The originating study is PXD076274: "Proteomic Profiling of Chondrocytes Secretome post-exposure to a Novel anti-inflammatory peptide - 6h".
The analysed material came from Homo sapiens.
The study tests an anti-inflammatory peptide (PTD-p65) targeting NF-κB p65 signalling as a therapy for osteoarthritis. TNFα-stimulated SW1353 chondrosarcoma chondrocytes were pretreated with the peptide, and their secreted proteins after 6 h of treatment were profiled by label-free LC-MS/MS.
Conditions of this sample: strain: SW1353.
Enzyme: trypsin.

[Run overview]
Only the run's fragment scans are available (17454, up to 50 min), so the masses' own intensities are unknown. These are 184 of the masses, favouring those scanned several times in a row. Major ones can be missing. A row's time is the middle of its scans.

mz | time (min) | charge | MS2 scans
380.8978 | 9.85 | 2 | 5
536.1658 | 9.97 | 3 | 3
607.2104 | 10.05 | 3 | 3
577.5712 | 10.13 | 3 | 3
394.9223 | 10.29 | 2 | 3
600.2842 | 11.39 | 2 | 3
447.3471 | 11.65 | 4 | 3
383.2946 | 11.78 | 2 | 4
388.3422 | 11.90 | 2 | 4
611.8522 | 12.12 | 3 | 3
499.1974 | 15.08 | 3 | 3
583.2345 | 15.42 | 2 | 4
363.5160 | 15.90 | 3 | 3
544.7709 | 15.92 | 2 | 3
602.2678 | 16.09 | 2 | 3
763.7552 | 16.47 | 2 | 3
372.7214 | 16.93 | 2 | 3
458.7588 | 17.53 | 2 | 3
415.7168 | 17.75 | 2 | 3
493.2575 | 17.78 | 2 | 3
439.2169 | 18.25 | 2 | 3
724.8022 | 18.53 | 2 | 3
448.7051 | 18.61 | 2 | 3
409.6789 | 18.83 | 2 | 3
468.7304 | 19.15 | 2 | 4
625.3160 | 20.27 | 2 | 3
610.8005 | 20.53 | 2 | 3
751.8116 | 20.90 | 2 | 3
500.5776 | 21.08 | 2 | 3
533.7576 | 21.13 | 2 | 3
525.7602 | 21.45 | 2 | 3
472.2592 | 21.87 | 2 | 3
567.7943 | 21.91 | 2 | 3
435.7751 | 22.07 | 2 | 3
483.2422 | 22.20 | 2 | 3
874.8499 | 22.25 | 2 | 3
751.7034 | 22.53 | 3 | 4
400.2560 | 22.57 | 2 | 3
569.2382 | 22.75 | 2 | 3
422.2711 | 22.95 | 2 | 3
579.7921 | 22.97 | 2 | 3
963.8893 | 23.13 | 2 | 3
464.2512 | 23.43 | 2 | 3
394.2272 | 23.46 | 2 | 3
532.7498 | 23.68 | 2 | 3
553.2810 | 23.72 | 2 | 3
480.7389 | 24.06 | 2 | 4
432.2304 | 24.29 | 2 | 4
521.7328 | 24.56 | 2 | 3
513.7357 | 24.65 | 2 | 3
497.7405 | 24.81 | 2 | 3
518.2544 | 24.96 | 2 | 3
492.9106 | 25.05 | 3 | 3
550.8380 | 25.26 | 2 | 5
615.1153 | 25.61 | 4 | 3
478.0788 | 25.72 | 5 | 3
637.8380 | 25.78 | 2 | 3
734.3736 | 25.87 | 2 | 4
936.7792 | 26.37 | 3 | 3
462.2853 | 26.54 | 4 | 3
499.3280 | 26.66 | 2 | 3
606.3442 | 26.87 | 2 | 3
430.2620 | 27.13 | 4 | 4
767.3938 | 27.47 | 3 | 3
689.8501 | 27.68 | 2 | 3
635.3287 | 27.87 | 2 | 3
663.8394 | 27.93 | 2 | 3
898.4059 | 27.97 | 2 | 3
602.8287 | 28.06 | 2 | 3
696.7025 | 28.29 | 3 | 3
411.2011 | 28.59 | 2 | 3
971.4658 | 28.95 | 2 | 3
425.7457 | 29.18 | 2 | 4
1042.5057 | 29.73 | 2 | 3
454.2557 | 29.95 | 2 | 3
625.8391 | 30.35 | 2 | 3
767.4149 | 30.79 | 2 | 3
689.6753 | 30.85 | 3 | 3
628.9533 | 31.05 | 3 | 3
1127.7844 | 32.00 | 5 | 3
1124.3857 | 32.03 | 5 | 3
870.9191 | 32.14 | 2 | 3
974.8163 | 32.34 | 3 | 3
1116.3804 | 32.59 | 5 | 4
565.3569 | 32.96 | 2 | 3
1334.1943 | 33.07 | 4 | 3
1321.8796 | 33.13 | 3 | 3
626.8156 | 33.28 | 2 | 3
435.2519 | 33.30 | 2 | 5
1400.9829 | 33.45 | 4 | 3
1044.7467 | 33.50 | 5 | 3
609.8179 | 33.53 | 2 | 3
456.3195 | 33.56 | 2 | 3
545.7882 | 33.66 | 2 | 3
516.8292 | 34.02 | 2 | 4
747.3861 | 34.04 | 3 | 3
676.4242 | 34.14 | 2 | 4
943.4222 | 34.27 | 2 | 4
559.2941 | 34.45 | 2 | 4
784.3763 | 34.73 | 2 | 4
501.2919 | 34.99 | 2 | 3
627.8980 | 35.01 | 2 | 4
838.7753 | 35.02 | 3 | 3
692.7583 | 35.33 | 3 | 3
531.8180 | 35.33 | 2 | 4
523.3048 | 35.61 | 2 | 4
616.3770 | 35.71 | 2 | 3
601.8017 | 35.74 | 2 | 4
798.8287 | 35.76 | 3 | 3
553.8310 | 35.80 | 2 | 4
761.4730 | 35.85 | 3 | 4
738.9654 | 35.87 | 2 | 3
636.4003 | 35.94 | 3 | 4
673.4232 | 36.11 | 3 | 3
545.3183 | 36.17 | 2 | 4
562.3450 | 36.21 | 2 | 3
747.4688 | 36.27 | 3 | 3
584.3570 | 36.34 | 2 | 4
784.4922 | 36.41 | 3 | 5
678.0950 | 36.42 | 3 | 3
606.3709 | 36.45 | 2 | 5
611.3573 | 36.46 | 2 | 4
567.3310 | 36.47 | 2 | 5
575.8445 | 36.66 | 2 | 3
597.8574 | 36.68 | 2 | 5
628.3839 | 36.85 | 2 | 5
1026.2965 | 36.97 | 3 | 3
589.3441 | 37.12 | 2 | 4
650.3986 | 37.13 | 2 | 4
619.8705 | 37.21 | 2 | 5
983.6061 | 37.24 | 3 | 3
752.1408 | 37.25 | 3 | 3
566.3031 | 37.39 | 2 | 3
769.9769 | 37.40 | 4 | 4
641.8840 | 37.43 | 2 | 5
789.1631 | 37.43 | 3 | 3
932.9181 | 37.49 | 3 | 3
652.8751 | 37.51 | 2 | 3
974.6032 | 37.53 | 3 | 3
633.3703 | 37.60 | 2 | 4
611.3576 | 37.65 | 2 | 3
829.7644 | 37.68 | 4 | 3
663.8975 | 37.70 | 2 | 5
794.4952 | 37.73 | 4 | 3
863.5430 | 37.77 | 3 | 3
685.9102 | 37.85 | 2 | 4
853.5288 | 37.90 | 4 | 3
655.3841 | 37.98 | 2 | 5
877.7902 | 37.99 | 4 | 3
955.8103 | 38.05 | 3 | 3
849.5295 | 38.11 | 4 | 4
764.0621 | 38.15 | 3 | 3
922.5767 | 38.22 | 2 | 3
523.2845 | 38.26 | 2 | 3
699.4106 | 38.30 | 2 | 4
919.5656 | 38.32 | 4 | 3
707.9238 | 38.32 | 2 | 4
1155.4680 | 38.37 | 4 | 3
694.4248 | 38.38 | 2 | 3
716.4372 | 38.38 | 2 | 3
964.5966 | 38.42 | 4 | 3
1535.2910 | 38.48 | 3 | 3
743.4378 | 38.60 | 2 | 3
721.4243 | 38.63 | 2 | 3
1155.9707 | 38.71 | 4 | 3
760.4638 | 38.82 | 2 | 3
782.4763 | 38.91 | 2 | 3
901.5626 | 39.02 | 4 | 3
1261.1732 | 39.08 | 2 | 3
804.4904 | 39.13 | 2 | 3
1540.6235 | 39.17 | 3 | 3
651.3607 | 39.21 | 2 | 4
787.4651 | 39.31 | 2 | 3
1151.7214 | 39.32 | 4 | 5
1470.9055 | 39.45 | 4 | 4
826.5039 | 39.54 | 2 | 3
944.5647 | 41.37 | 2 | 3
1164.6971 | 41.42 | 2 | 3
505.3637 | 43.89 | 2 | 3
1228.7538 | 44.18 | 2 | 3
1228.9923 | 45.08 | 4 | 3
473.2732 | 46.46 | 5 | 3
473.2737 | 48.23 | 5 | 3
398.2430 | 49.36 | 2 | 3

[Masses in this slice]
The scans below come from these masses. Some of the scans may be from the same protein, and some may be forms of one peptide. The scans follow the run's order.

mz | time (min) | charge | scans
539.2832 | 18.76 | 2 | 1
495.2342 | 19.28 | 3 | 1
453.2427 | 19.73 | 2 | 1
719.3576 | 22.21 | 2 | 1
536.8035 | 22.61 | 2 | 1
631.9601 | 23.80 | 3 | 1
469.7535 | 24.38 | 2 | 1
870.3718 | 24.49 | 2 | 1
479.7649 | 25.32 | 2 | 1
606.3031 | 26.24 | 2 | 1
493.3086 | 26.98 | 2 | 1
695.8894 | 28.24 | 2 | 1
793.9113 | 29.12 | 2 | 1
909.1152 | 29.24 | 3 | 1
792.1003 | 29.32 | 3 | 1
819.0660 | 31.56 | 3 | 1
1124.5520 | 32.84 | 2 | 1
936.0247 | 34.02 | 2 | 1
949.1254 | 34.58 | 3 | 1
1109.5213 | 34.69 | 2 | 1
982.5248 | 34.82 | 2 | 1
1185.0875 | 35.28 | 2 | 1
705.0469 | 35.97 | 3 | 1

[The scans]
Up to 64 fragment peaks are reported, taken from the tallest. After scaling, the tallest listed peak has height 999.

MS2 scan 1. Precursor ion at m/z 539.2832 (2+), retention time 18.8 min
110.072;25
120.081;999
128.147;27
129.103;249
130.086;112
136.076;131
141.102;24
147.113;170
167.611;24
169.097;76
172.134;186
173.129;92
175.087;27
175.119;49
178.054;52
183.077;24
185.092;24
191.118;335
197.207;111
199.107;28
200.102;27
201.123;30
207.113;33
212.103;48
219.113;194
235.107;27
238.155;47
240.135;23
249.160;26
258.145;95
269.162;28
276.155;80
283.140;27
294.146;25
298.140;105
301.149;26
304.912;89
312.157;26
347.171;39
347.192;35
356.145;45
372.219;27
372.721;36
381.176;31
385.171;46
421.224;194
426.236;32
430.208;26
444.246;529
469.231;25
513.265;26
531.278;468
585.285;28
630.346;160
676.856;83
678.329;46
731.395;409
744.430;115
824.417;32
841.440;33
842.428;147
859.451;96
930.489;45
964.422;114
Fragment ions:
147.113	y1
276.155	y2
347.192	y3
444.246	y4
531.278	y5
630.346	y6
731.395	y7
859.451	y8
930.489	y9
219.113	b2
347.171	b3
129.103	y1-H2O
130.086	y1-NH3
258.145	y2-H2O
426.236	y4-H2O
513.265	y5-H2O
841.440	y8-H2O
842.428	y8-NH3
421.224	y8-H2O++
430.208	b4-H2O
191.118	a2
141.102	internal-PA-CO
169.097	internal-PA
173.129	internal-TV-CO
185.092	internal-SP
200.102	internal-AQ
201.123	internal-TV
283.140	internal-AQT-H2O
298.140	internal-PAE
301.149	internal-AQT
385.171	internal-SPAE
120.081	F immonium
Leading candidate: FAQTVSPAEK
Estimated confidence: secure
Source protein: Fascin (FSCN1, Q16658)

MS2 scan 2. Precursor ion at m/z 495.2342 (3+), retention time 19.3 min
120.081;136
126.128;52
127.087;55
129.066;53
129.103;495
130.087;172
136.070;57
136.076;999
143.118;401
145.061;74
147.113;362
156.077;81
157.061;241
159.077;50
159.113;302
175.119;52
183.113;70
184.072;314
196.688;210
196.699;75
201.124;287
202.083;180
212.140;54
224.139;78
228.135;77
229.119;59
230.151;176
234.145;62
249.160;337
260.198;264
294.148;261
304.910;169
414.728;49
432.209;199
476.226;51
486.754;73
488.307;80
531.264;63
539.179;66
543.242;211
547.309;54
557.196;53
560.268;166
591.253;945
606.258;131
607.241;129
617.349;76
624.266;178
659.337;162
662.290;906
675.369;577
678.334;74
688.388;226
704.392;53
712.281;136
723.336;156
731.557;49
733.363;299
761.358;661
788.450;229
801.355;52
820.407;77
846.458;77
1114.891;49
Fragment ions:
147.113	y1
294.148	y2
624.266	y5
723.336	y6
476.226	b3
591.253	b4
662.290	b5
761.358	b6
129.103	y1-H2O
130.087	y1-NH3
230.151	y2-CH4SO
432.209	y4-CH4SO
560.268	y5-CH4SO
606.258	y5-H2O
607.241	y5-NH3
659.337	y6-CH4SO
733.363	a6
120.081	F immonium
Leading candidate: (+57.02)-RFDDAVVQSDM(+15.99)K
Estimated confidence: favoured
Source protein: Heat shock cognate 71 kDa protein (HSPA8, P11142), if the peptide is right

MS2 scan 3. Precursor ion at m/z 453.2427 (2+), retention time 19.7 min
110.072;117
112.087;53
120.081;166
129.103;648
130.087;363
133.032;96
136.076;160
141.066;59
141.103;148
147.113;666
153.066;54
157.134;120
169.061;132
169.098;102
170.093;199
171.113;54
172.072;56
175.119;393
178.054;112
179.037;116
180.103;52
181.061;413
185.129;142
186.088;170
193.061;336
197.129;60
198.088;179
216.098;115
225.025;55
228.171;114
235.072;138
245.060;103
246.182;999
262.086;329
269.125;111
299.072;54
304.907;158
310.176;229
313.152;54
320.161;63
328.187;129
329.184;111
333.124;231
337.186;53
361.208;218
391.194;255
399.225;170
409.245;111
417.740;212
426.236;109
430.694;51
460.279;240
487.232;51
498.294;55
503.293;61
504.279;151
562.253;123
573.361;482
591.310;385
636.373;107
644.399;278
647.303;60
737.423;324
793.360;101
Fragment ions:
147.113	y1
246.182	y2
361.208	y3
460.279	y4
573.361	y5
644.399	y6
262.086	b2
333.124	b3
129.103	y1-H2O
130.087	y1-NH3
228.171	y2-H2O
198.088	b2-CH4SO
245.060	b2-NH3
269.125	b3-CH4SO
328.187	internal-IVD
399.225	internal-AIVD
Leading candidate: NM(+15.99)AIVDVK
Estimated confidence: secure
Source protein: Alpha-2-macroglobulin (A2M, Q7SIH1, Bos taurus), a common contaminant

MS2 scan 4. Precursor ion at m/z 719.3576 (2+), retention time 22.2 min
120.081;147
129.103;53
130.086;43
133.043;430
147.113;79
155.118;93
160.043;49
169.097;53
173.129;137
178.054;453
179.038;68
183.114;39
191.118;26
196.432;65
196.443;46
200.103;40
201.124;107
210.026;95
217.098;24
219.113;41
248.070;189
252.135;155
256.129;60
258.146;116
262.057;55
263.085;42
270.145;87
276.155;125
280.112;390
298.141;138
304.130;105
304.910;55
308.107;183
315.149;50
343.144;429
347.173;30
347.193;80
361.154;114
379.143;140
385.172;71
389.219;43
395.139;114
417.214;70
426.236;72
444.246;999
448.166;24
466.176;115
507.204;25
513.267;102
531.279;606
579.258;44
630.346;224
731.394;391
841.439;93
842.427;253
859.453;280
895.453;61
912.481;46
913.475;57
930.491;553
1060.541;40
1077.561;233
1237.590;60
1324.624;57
Against scan 1, this peptide measures about 360.15 Da heavier. Shared peaks include scan 1's y2, y3, y4, y5, y6, y7, y8 and y9. Shifted by that mass: that scan's b2 to 579.258 (b5 here).
Fragment ions:
147.113	y1
276.155	y2
347.193	y3
444.246	y4
531.279	y5
630.346	y6
731.394	y7
859.453	y8
930.491	y9
1077.561	y10
1237.590	y11
1324.624	y12
201.124	b2
361.154	b3
579.258	b5
129.103	y1-H2O
130.086	y1-NH3
258.146	y2-H2O
426.236	y4-H2O
513.267	y5-H2O
841.439	y8-H2O
842.427	y8-NH3
912.481	y9-H2O
1060.541	y10-NH3
183.114	b2-H2O
343.144	b3-H2O
173.129	a2
169.097	internal-PA
191.118	internal-FA-CO
200.103	internal-AQ
219.113	internal-FA
248.070	internal-SC(+57.02)
256.129	internal-SPA
280.112	internal-C(+57.02)F-CO
298.141	internal-PAE
308.107	internal-C(+57.02)F
347.173	internal-FAQ
379.143	internal-C(+57.02)FA
385.172	internal-SPAE
395.139	internal-SC(+57.02)F
466.176	internal-SC(+57.02)FA
507.204	internal-C(+57.02)FAQ
120.081	F immonium
133.043	C(cam) immonium
Leading candidate: LSC(+57.02)FAQTVSPAEK
Estimated confidence: secure
Source protein: Fascin (FSCN1, Q16658)

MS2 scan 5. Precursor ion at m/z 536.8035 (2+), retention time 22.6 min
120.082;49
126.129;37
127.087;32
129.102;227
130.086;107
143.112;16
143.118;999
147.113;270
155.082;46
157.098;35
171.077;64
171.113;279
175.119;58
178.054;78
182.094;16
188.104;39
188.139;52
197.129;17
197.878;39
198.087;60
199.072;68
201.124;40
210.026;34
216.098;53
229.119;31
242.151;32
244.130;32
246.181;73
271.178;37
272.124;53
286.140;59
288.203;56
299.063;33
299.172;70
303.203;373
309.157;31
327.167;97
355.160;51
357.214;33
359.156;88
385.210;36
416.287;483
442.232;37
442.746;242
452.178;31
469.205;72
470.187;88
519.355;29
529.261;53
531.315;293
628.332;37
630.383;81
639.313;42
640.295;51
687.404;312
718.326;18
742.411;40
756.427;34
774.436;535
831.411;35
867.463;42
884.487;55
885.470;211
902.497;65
Fragment ions:
147.113	y1
246.181	y2
303.203	y3
416.287	y4
531.315	y5
630.383	y6
687.404	y7
774.436	y8
902.497	y9
171.113	b2
299.172	b3
129.102	y1-H2O
130.086	y1-NH3
756.427	y8-H2O
884.487	y9-H2O
885.470	y9-NH3
442.746	y9-H2O++
639.313	b7-H2O
640.295	b7-NH3
143.118	a2
271.178	a3
157.098	internal-GV
188.104	internal-QS-CO
198.087	internal-QS-H2O
201.124	internal-DI-CO
216.098	internal-QS
229.119	internal-DI
242.151	internal-LQ
244.130	internal-SGV
272.124	internal-GVD
286.140	internal-DIG
359.156	internal-SGVD
385.210	internal-GVDI
Leading candidate: GLQSGVDIGVK
Estimated confidence: secure
Source protein: Calponin-2 (CNN2, Q99439)

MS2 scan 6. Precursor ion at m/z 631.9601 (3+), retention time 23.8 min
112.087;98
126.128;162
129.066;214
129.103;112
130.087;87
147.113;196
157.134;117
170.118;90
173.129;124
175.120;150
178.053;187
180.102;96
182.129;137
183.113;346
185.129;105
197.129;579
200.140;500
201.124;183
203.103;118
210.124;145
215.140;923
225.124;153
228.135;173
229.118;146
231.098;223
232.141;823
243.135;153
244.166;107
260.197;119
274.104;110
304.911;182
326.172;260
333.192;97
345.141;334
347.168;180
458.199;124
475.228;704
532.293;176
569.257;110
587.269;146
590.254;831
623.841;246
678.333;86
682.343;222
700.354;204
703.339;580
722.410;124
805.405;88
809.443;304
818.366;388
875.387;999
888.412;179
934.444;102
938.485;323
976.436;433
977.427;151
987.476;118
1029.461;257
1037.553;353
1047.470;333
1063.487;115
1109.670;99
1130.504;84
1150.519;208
Fragment ions:
175.120	y1
232.141	y2
347.168	y3
475.228	y4
590.254	y5
703.339	y6
818.366	y7
875.387	y8
976.436	y9
1047.470	y10
243.135	b2
587.269	b5
700.354	b6
458.199	y4-NH3
1029.461	y10-H2O
1130.504	y11-CH4SO
225.124	b2-H2O
326.172	b3-H2O
569.257	b5-H2O
682.343	b6-H2O
215.140	a2
201.124	internal-DL-CO
203.103	internal-TE-CO
229.118	internal-DL
231.098	internal-TE
274.104	internal-TGD
345.141	internal-TEN
112.087	R-NH3 immonium
Leading candidate: EITENLM(+15.99)ATGDLDQDGR
Estimated confidence: probable
Source protein: Plastin-2 (LCP1, P13796)
Probable second peptide in the scan: QVVESAYEVIK/2 at m/z 632.84, with y1 147.113, b2 228.135, y2 260.197, y6 722.410, y7 809.443, y8 938.485, y9 1037.553

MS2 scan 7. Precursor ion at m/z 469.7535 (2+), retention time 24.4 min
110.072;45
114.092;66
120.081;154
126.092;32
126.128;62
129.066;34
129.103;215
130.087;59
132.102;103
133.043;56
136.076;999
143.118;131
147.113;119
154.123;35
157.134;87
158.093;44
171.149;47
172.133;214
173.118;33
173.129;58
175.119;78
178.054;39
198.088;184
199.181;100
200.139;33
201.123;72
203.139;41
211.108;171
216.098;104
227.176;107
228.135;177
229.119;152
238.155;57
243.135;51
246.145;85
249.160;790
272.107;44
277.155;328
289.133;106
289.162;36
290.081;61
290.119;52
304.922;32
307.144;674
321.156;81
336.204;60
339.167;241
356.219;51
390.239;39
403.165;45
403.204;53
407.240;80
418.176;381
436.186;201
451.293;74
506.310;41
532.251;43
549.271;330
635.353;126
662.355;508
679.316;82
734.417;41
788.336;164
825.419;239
Fragment ions:
147.113	y1
662.355	y5
825.419	y6
277.155	b2
679.316	b5
129.103	y1-H2O
130.087	y1-NH3
249.160	a2
403.165	internal-WTD
136.076	Y immonium
Leading candidate: LYWTDIK
Estimated confidence: probable
Source protein: Low-density lipoprotein receptor-related protein 1B (LRP1B, Q9NZR2)

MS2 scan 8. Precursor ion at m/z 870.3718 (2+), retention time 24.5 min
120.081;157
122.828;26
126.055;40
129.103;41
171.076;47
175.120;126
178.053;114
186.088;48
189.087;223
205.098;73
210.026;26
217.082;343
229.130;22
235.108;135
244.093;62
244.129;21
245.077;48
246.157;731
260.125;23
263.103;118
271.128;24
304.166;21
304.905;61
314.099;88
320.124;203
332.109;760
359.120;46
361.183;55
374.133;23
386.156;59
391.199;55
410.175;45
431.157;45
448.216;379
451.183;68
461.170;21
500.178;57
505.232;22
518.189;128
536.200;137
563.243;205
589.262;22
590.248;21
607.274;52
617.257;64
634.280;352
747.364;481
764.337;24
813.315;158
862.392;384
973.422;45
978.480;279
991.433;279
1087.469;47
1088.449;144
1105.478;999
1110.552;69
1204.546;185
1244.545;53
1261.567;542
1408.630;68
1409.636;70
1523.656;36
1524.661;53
Fragment ions:
175.120	y1
246.157	y2
361.183	y3
448.216	y4
563.243	y5
634.280	y6
747.364	y7
862.392	y8
991.433	y9
1105.478	y10
1204.546	y11
1261.567	y12
1408.630	y13
1523.656	y14
217.082	b2
332.109	b3
536.200	b5
229.130	y2-NH3
973.422	y9-H2O
1087.469	y10-H2O
1244.545	y12-NH3
314.099	b3-H2O
461.170	b4-H2O
518.189	b5-H2O
617.257	b6-H2O
1088.449	b10-H2O
189.087	a2
205.098	internal-FG
235.108	internal-DF-CO
244.093	internal-NE
245.077	internal-ED
263.103	internal-DF
304.166	internal-FGV
320.124	internal-DFG
359.120	internal-NED
120.081	F immonium
1409.636	y13 M+1
1524.661	y14 M+1
Leading candidate: SEDFGVNEDLADSDAR
Estimated confidence: secure
Source protein: Annexin A1 (ANXA1, P04083)

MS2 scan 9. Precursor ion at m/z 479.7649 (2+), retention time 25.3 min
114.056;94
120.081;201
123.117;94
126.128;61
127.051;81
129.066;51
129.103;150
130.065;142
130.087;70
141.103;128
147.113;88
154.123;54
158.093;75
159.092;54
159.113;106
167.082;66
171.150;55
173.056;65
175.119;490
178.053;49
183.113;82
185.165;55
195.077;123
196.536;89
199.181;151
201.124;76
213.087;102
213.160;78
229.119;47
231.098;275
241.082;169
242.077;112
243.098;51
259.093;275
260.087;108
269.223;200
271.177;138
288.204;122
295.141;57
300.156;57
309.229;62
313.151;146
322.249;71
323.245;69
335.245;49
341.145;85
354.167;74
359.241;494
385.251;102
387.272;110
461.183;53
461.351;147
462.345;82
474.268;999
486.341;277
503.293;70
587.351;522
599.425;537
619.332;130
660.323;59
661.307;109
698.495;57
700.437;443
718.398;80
Fragment ions:
175.119	y1
288.204	y2
359.241	y3
474.268	y4
587.351	y5
700.437	y6
259.093	b2
158.093	y1-NH3
271.177	y2-NH3
241.082	b2-H2O
354.167	b3-H2O
231.098	a2
201.124	internal-ID-CO
229.119	internal-ID
300.156	internal-IDA
Leading candidate: EELIDAIR
Estimated confidence: probable
Lower-ranked matches: EEIIDAIR - outside chance
Source protein: Protein enabled homolog (ENAH, Q8N8S7) (or a close relative)

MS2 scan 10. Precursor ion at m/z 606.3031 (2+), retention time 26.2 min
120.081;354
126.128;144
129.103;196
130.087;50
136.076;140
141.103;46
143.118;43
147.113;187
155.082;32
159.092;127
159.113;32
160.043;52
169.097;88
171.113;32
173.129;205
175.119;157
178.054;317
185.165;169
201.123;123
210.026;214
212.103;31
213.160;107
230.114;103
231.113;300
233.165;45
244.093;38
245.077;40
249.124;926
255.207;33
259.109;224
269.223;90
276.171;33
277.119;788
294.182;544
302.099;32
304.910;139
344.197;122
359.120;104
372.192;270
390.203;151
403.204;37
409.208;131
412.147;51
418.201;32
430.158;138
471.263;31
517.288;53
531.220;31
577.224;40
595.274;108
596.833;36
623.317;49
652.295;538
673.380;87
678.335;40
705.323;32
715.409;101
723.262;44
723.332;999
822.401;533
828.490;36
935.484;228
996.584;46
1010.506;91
Fragment ions:
147.113	y1
294.182	y2
409.208	y3
595.274	y5
652.295	y6
723.332	y7
822.401	y8
935.484	y9
277.119	b2
390.203	b3
129.103	y1-H2O
130.087	y1-NH3
276.171	y2-H2O
705.323	y7-H2O
259.109	b2-H2O
372.192	b3-H2O
471.263	b4-H2O
249.124	a2
143.118	internal-VA-CO
171.113	internal-VA
185.165	internal-LV-CO
213.160	internal-LV
244.093	internal-GGE
245.077	internal-ED
302.099	internal-GED
359.120	internal-GGED
120.081	F immonium
Leading candidate: EFLVAGGEDFK
Estimated confidence: secure
Source protein: Serine-threonine kinase receptor-associated protein (STRAP, Q9Y3F4)

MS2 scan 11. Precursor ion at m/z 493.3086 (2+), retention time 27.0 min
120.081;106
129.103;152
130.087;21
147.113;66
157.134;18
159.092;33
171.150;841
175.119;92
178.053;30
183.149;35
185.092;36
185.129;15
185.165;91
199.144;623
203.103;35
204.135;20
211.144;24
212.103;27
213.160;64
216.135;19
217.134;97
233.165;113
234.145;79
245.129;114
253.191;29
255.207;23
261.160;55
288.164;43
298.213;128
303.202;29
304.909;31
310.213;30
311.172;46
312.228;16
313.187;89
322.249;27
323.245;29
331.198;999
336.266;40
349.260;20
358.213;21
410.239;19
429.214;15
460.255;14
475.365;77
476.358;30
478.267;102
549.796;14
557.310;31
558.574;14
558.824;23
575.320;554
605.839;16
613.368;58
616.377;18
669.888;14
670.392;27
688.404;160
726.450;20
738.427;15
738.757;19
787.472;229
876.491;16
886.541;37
Fragment ions:
147.113	y1
204.135	y2
303.202	y3
216.135	y5++
688.404	y8
787.472	y9
886.541	y10
199.144	b2
298.213	b3
129.103	y1-H2O
130.087	y1-NH3
670.392	y8-H2O
171.150	a2
Leading candidate: VVVVGTAGVGK
Estimated confidence: secure
Source protein: GTP-binding protein Di-Ras3 (DIRAS3, O95661)

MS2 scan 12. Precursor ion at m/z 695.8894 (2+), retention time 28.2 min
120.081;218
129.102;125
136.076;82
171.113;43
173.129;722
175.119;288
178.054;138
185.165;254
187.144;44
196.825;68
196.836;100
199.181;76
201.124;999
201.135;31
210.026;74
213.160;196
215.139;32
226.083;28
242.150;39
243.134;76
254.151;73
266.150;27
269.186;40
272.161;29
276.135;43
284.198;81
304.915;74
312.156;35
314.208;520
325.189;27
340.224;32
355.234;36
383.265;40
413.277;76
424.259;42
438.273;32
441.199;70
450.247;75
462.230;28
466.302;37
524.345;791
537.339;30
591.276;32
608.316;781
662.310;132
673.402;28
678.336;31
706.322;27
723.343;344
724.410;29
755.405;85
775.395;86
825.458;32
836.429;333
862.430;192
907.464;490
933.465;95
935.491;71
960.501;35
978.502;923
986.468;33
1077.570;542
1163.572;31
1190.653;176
Fragment ions:
175.119	y1
450.247	y3
608.316	y5
723.343	y6
836.429	y7
907.464	y8
978.502	y9
1077.570	y10
1190.653	y11
201.124	b2
314.208	b3
413.277	b4
706.322	y6-NH3
466.302	b5-H2O
537.339	b6-H2O
173.129	a2
171.113	internal-VA
185.165	internal-VI-CO
213.160	internal-VI
242.150	internal-VAA
276.135	internal-FQ
284.198	internal-IVA
355.234	internal-IVAA
383.265	internal-VIVA
120.081	F immonium
Leading candidate: TVIVAALDGTFQR
Estimated confidence: secure
Source protein: Thymidine kinase, cytosolic (TK1, P04183)

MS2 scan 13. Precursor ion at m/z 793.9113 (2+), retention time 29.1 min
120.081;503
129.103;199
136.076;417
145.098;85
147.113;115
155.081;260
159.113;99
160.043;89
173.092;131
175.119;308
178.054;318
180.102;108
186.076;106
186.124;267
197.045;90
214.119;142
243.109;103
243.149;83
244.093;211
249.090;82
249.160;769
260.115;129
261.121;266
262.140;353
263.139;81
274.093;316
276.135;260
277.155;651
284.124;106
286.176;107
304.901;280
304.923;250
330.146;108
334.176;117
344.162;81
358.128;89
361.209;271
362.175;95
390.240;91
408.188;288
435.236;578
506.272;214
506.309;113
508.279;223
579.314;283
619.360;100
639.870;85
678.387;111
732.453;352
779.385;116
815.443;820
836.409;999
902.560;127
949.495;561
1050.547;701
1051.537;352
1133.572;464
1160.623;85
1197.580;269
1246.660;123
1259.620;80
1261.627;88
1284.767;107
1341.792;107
Fragment ions:
175.119	y1
435.236	y3
506.272	y4
619.360	y5
779.385	y6
836.409	y7
949.495	y8
1050.547	y9
1197.580	y10
277.155	b2
390.240	b3
1133.572	y10-CH4SO
1246.660	y11-CH4SO
249.160	a2
344.162	internal-IM(+15.99)T-H2O
362.175	internal-IM(+15.99)T
136.076	Y immonium
Leading candidate: LYIM(+15.99)TLGC(+57.02)LAPYR
Estimated confidence: secure
Source protein: N-alpha-acetyltransferase 50 (NAA50, Q9GZZ1)

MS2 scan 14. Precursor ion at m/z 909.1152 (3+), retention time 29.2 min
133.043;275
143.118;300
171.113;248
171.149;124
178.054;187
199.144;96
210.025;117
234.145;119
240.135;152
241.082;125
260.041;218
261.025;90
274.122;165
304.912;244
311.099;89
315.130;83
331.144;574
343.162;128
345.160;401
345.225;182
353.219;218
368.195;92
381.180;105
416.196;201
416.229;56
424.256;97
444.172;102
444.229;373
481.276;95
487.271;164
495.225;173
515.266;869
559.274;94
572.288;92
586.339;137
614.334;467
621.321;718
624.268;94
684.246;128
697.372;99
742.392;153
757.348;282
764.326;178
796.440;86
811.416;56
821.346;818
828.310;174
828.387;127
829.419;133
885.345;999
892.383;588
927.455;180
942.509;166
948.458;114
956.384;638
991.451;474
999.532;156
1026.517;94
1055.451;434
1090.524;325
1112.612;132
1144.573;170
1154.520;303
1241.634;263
Fragment ions:
234.145	y2
381.180	y3
495.225	y4
624.268	y5
885.345	y8
956.384	y9
1055.451	y10
1154.520	y11
171.113	b2
331.144	b3
444.229	b4
515.266	b5
614.334	b6
742.392	b7
829.419	b8
942.509	b9
999.532	b10
1112.612	b11
764.326	y7-CH4SO
821.346	y8-CH4SO
892.383	y9-CH4SO
991.451	y10-CH4SO
1090.524	y11-CH4SO
811.416	b8-H2O
143.118	a2
487.271	a5
586.339	a6
171.149	internal-VV-CO
199.144	internal-VV
274.122	internal-C(+57.02)L
343.162	internal-GIGD
345.160	internal-C(+57.02)LA
133.043	C(cam) immonium
Leading candidate: AVC(+57.02)LAVQSIGIGDSSIVVAGGM(+15.99)ENM(+15.99)SK
Estimated confidence: secure
Source protein: Acetyl-CoA acetyltransferase, cytosolic (ACAT2, Q9BWD1)

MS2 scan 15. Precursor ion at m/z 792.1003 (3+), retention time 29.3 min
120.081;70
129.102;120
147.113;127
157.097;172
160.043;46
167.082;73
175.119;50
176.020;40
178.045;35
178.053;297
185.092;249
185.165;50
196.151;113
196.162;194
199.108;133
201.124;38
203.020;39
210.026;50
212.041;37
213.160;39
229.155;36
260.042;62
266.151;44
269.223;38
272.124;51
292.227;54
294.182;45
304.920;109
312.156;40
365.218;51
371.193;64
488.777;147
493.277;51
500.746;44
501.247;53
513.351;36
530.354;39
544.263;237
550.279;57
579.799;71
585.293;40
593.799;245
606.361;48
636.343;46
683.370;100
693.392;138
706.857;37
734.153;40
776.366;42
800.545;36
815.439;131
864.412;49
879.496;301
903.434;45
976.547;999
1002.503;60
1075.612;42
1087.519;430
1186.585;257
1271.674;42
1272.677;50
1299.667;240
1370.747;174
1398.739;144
Fragment ions:
147.113	y1
294.182	y2
365.218	y3
493.277	y4
606.361	y5
693.392	y6
879.496	y8
976.547	y9
488.777	y9++
1075.612	y10
185.092	b2
272.124	b3
776.366	b7
1087.519	b10
544.263	b10++
1186.585	b11
593.799	b11++
1299.667	b12
1398.739	b13
129.102	y1-H2O
167.082	b2-H2O
157.097	a2
1271.674	a12
1370.747	a13
185.165	internal-VL-CO
201.124	internal-SL
213.160	internal-VL
312.156	internal-PVD
371.193	internal-PSVS
120.081	F immonium
1272.677	a12 M+1
Leading candidate: SPSSFNRPVDVLVPSVSLQAFK
Estimated confidence: secure
Source protein: Carboxypeptidase A4 (CPA4, Q9UI42)

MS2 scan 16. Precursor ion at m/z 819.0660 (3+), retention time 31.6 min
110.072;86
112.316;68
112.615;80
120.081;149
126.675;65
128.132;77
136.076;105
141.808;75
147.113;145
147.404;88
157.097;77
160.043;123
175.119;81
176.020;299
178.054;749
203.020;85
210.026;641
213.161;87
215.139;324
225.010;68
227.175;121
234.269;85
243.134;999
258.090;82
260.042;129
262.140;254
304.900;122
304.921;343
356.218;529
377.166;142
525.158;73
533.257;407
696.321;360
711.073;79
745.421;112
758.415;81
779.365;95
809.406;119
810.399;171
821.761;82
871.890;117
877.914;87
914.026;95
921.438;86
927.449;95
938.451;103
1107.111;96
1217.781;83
Fragment ions:
147.113	y1
262.140	y2
377.166	y3
533.257	y5
696.321	y6
809.406	y7
938.451	y8
871.890	y15++
243.134	b2
356.218	b3
215.139	a2
157.097	internal-VG
213.161	internal-LV
227.175	internal-LL
136.076	Y immonium
Leading candidate: LELLVGSPASC(+57.02)M(+15.99)ELELYGVDDK via the M+1 peak
Estimated confidence: probable
Source protein: Tubulin-folding cofactor B (TBCB, Q99426)

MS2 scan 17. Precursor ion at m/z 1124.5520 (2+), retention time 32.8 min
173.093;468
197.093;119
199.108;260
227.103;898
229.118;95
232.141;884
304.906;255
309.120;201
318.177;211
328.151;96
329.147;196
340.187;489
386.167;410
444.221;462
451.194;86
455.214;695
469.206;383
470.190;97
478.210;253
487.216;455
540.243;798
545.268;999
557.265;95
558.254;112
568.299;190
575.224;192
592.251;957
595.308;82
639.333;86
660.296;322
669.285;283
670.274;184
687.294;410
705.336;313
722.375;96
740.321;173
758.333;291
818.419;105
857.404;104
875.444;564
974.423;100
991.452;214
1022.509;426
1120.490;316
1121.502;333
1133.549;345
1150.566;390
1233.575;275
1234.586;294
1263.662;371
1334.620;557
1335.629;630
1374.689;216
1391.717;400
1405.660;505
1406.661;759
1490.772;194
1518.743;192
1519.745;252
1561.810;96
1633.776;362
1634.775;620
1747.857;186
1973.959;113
Fragment ions:
318.177	y3
478.210	y4
592.251	y5
705.336	y6
818.419	y7
875.444	y8
1022.509	y9
1150.566	y10
1263.662	y11
1391.717	y12
1490.772	y13
1561.810	y14
329.147	b3
386.167	b4
487.216	b5
558.254	b6
687.294	b7
758.333	b8
857.404	b9
575.224	y5-NH3
1133.549	y10-NH3
1374.689	y12-NH3
197.093	b2-H2O
469.206	b5-H2O
470.190	b5-NH3
540.243	b6-H2O
669.285	b7-H2O
670.274	b7-NH3
740.321	b8-H2O
173.093	internal-TA
Leading candidate: (+42.01)-TANGTAEAVQIQFGLINC(+57.02)GNK
Estimated confidence: secure
Source protein: Fascin (FSCN1, Q16658)

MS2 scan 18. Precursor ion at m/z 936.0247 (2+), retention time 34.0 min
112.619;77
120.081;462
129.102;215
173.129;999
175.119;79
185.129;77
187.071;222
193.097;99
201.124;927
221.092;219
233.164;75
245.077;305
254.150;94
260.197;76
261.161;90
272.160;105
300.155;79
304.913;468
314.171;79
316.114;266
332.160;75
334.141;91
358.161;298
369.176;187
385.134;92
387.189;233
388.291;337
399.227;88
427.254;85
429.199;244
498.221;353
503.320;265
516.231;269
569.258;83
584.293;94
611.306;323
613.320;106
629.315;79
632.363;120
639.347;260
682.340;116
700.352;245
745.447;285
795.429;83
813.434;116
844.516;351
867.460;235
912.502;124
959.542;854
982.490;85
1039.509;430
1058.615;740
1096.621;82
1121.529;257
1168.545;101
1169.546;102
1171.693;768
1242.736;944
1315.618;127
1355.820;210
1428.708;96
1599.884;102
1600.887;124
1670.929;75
Fragment ions:
260.197	y2
388.291	y3
503.320	y4
632.363	y5
745.447	y6
844.516	y7
959.542	y8
1058.615	y9
1171.693	y10
1242.736	y11
1355.820	y12
1599.884	y14
1670.929	y15
201.124	b2
272.160	b3
387.189	b4
516.231	b5
629.315	b6
700.352	b7
813.434	b8
912.502	b9
129.102	y1-H2O
254.150	b3-H2O
369.176	b4-H2O
498.221	b5-H2O
611.306	b6-H2O
682.340	b7-H2O
795.429	b8-H2O
173.129	a2
185.129	internal-LA
187.071	internal-AD
245.077	internal-DE
300.155	internal-LAD
314.171	internal-ELA
316.114	internal-ADE
358.161	internal-DEL
399.227	internal-ALVD
427.254	internal-ELAL
429.199	internal-LADE
1600.887	y14 M+1
Leading candidate: SLADELALVDVLEDKLK
Estimated confidence: secure
Source protein: L-lactate dehydrogenase B chain (LDHB, P07195)

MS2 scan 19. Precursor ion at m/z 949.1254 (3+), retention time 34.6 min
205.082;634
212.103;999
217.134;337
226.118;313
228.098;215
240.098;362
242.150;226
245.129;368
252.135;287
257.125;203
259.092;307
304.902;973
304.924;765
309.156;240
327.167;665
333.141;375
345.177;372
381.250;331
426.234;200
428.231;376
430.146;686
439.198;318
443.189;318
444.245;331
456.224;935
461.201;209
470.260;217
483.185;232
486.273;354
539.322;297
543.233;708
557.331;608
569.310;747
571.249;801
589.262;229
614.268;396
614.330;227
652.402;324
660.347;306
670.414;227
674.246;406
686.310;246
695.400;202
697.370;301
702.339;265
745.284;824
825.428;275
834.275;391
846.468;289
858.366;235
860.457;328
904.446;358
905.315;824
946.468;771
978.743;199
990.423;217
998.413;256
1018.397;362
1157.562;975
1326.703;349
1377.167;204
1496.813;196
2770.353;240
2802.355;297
Fragment ions:
205.082	y2
333.141	y3
461.201	y4
589.262	y5
702.339	y6
946.468	y8
1157.562	y10
345.177	b4
444.245	b5
557.331	b6
670.414	b7
443.189	y4-H2O
571.249	y5-H2O
228.098	b3-H2O
327.167	b4-H2O
426.234	b5-H2O
539.322	b6-H2O
652.402	b7-H2O
309.156	internal-PNP
456.224	internal-PNPF
486.273	internal-VLIC(+57.02)
569.310	internal-PNPFI
614.330	internal-PFIQQ
674.246	internal-PQDGM(+15.99)E
697.370	internal-PNPFIQ
Leading candidate: GTSVVLIC(+57.02)PQDGM(+15.99)EAIPNPFIQQQDA via the M+1 peak
Estimated confidence: probable
Source protein: U6 snRNA-associated Sm-like protein LSm7 (LSM7, Q9UK45)

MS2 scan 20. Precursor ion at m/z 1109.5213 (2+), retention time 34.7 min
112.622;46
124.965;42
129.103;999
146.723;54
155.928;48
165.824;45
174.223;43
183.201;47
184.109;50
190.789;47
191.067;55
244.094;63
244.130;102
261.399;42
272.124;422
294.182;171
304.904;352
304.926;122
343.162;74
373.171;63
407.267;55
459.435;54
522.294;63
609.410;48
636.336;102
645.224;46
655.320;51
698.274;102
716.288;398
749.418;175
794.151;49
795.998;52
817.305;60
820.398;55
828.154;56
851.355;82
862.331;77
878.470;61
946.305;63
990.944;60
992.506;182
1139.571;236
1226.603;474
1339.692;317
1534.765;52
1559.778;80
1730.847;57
Fragment ions:
294.182	y2
407.267	y3
522.294	y4
636.336	y5
749.418	y6
878.470	y7
992.506	y8
1139.571	y9
1226.603	y10
1339.692	y11
1559.778	y13
1730.847	y15
272.124	b2
373.171	b3
716.288	b7
698.274	b7-H2O
862.331	b8-NH3
129.103	a1
244.130	a2
244.094	internal-NE
343.162	internal-LND
Leading candidate: (+57.02)-VDTDGNGYISFNELNDLFK
Estimated confidence: favoured
Source protein: Plastin-2 (LCP1, P13796), if the peptide is right

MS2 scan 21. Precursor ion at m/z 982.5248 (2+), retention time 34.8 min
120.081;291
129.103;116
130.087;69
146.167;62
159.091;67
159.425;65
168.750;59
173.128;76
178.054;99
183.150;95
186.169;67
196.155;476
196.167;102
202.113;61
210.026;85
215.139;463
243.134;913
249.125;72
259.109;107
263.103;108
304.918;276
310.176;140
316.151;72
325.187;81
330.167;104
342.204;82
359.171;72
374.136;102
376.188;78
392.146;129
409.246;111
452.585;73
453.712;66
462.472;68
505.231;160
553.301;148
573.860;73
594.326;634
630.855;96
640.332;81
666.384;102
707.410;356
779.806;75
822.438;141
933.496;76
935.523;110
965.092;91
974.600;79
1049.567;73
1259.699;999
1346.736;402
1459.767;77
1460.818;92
Fragment ions:
310.176	y2
409.246	y3
594.326	y5
707.410	y6
822.438	y7
935.523	y8
1049.567	y9
1259.699	y11
1346.736	y12
243.134	b2
505.231	b4
129.103	y1-H2O
130.087	y1-NH3
215.139	a2
263.103	internal-FD
316.151	internal-DLS
325.187	internal-PLN
342.204	internal-LDI
374.136	internal-EFD-H2O
376.188	internal-FDL
392.146	internal-EFD
553.301	internal-PLNLD
666.384	internal-PLNLDI
120.081	F immonium
Leading candidate: LEFDLSPLNLDIGQVYK
Estimated confidence: secure
Source protein: L-aminoadipate-semialdehyde dehydrogenase-phosphopantetheinyl transferase (AASDHPPT, Q9NRN7)

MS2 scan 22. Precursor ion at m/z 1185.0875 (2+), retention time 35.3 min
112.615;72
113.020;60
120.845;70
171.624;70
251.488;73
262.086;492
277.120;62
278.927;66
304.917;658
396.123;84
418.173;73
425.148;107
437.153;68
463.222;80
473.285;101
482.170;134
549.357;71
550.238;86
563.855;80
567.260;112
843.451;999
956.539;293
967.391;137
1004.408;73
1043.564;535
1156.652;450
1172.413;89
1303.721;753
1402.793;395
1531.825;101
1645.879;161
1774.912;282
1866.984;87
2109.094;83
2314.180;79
Fragment ions:
473.285	y4
843.451	y7
956.539	y8
1043.564	y9
1156.652	y10
1303.721	y11
1402.793	y12
1531.825	y13
1645.879	y14
1774.912	y15
262.086	b2
425.148	b3
482.170	b4
967.391	b8
418.173	b4-CH4SO
463.222	internal-YGIE
Leading candidate: (+57.02)-GM(+15.99)YGIENEVFLSLPC(+57.02)ILNAR
Estimated confidence: probable
Source protein: L-lactate dehydrogenase B chain (LDHB, P07195)

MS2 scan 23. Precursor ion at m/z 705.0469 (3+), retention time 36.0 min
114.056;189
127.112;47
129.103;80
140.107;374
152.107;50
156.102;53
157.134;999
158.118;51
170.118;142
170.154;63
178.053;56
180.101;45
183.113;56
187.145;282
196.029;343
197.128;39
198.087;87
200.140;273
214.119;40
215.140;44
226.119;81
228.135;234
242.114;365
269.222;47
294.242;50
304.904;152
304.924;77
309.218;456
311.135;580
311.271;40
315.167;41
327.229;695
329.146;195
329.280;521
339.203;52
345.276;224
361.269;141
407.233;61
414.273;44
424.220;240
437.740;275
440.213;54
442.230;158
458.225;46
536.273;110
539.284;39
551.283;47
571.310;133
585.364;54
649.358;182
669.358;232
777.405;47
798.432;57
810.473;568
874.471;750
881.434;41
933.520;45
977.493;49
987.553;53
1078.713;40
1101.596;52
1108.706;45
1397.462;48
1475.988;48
Fragment ions:
407.233	y3
536.273	y4
649.358	y5
874.471	y7
437.740	y7++
987.553	y8
1101.596	y9
114.056	b1
242.114	b2
329.146	b3
442.230	b4
669.358	b6
129.103	y1-H2O
585.364	y5-CH4SO
810.473	y7-CH4SO
311.135	b3-H2O
424.220	b4-H2O
881.434	b8-H2O
214.119	a2
315.167	internal-SIN
339.203	internal-LPQ
458.225	internal-NITE
Leading candidate: (+42.01)-AQSINITELNLPQLEM(+15.99)LK
Estimated confidence: secure
Source protein: Prefoldin subunit 5 (PFDN5, Q99471)

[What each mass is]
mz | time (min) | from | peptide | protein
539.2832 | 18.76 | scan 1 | FAQTVSPAEK | FSCN1
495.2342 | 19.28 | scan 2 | (+57.02)-RFDDAVVQSDM(+15.99)K (uncertain) | HSPA8, if the peptide is right
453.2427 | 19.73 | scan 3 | NM(+15.99)AIVDVK | A2M of Bos taurus, a contaminant
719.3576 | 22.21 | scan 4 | LSC(+57.02)FAQTVSPAEK | FSCN1
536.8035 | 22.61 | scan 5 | GLQSGVDIGVK | CNN2
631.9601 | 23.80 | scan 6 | EITENLM(+15.99)ATGDLDQDGR | LCP1
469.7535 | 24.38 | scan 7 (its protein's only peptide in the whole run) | LYWTDIK | LRP1B (rests on one peptide)
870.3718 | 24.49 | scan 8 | SEDFGVNEDLADSDAR | ANXA1
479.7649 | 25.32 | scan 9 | EELIDAIR | ENAH (or a close relative)
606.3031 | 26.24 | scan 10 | EFLVAGGEDFK | STRAP
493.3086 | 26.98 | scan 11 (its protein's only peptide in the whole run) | VVVVGTAGVGK | DIRAS3 (rests on one peptide)
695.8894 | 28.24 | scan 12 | TVIVAALDGTFQR | TK1
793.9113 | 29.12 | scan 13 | LYIM(+15.99)TLGC(+57.02)LAPYR | NAA50
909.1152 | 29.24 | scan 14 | AVC(+57.02)LAVQSIGIGDSSIVVAGGM(+15.99)ENM(+15.99)SK | ACAT2
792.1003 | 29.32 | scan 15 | SPSSFNRPVDVLVPSVSLQAFK | CPA4
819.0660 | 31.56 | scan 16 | LELLVGSPASC(+57.02)M(+15.99)ELELYGVDDK via the M+1 peak | TBCB
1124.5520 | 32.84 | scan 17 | (+42.01)-TANGTAEAVQIQFGLINC(+57.02)GNK | FSCN1
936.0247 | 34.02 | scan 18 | SLADELALVDVLEDKLK | LDHB
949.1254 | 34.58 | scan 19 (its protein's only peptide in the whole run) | GTSVVLIC(+57.02)PQDGM(+15.99)EAIPNPFIQQQDA via the M+1 peak | LSM7 (rests on one peptide)
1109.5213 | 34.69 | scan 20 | (+57.02)-VDTDGNGYISFNELNDLFK (uncertain) | LCP1, if the peptide is right
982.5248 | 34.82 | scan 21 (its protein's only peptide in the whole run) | LEFDLSPLNLDIGQVYK | AASDHPPT (rests on one peptide)
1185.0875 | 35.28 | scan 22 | (+57.02)-GM(+15.99)YGIENEVFLSLPC(+57.02)ILNAR | LDHB
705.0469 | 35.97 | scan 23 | (+42.01)-AQSINITELNLPQLEM(+15.99)LK | PFDN5

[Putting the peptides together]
- Scans 1, 4 and 17: 3 peptides of Fascin (FSCN1, Q16658). These scans cover residues 2-22 and 119-131 of its 493 residues.
- Scans 18 and 22: 2 peptides of L-lactate dehydrogenase B chain (LDHB, P07195). These scans cover residues 44-60 and 280-299 of its 334 residues.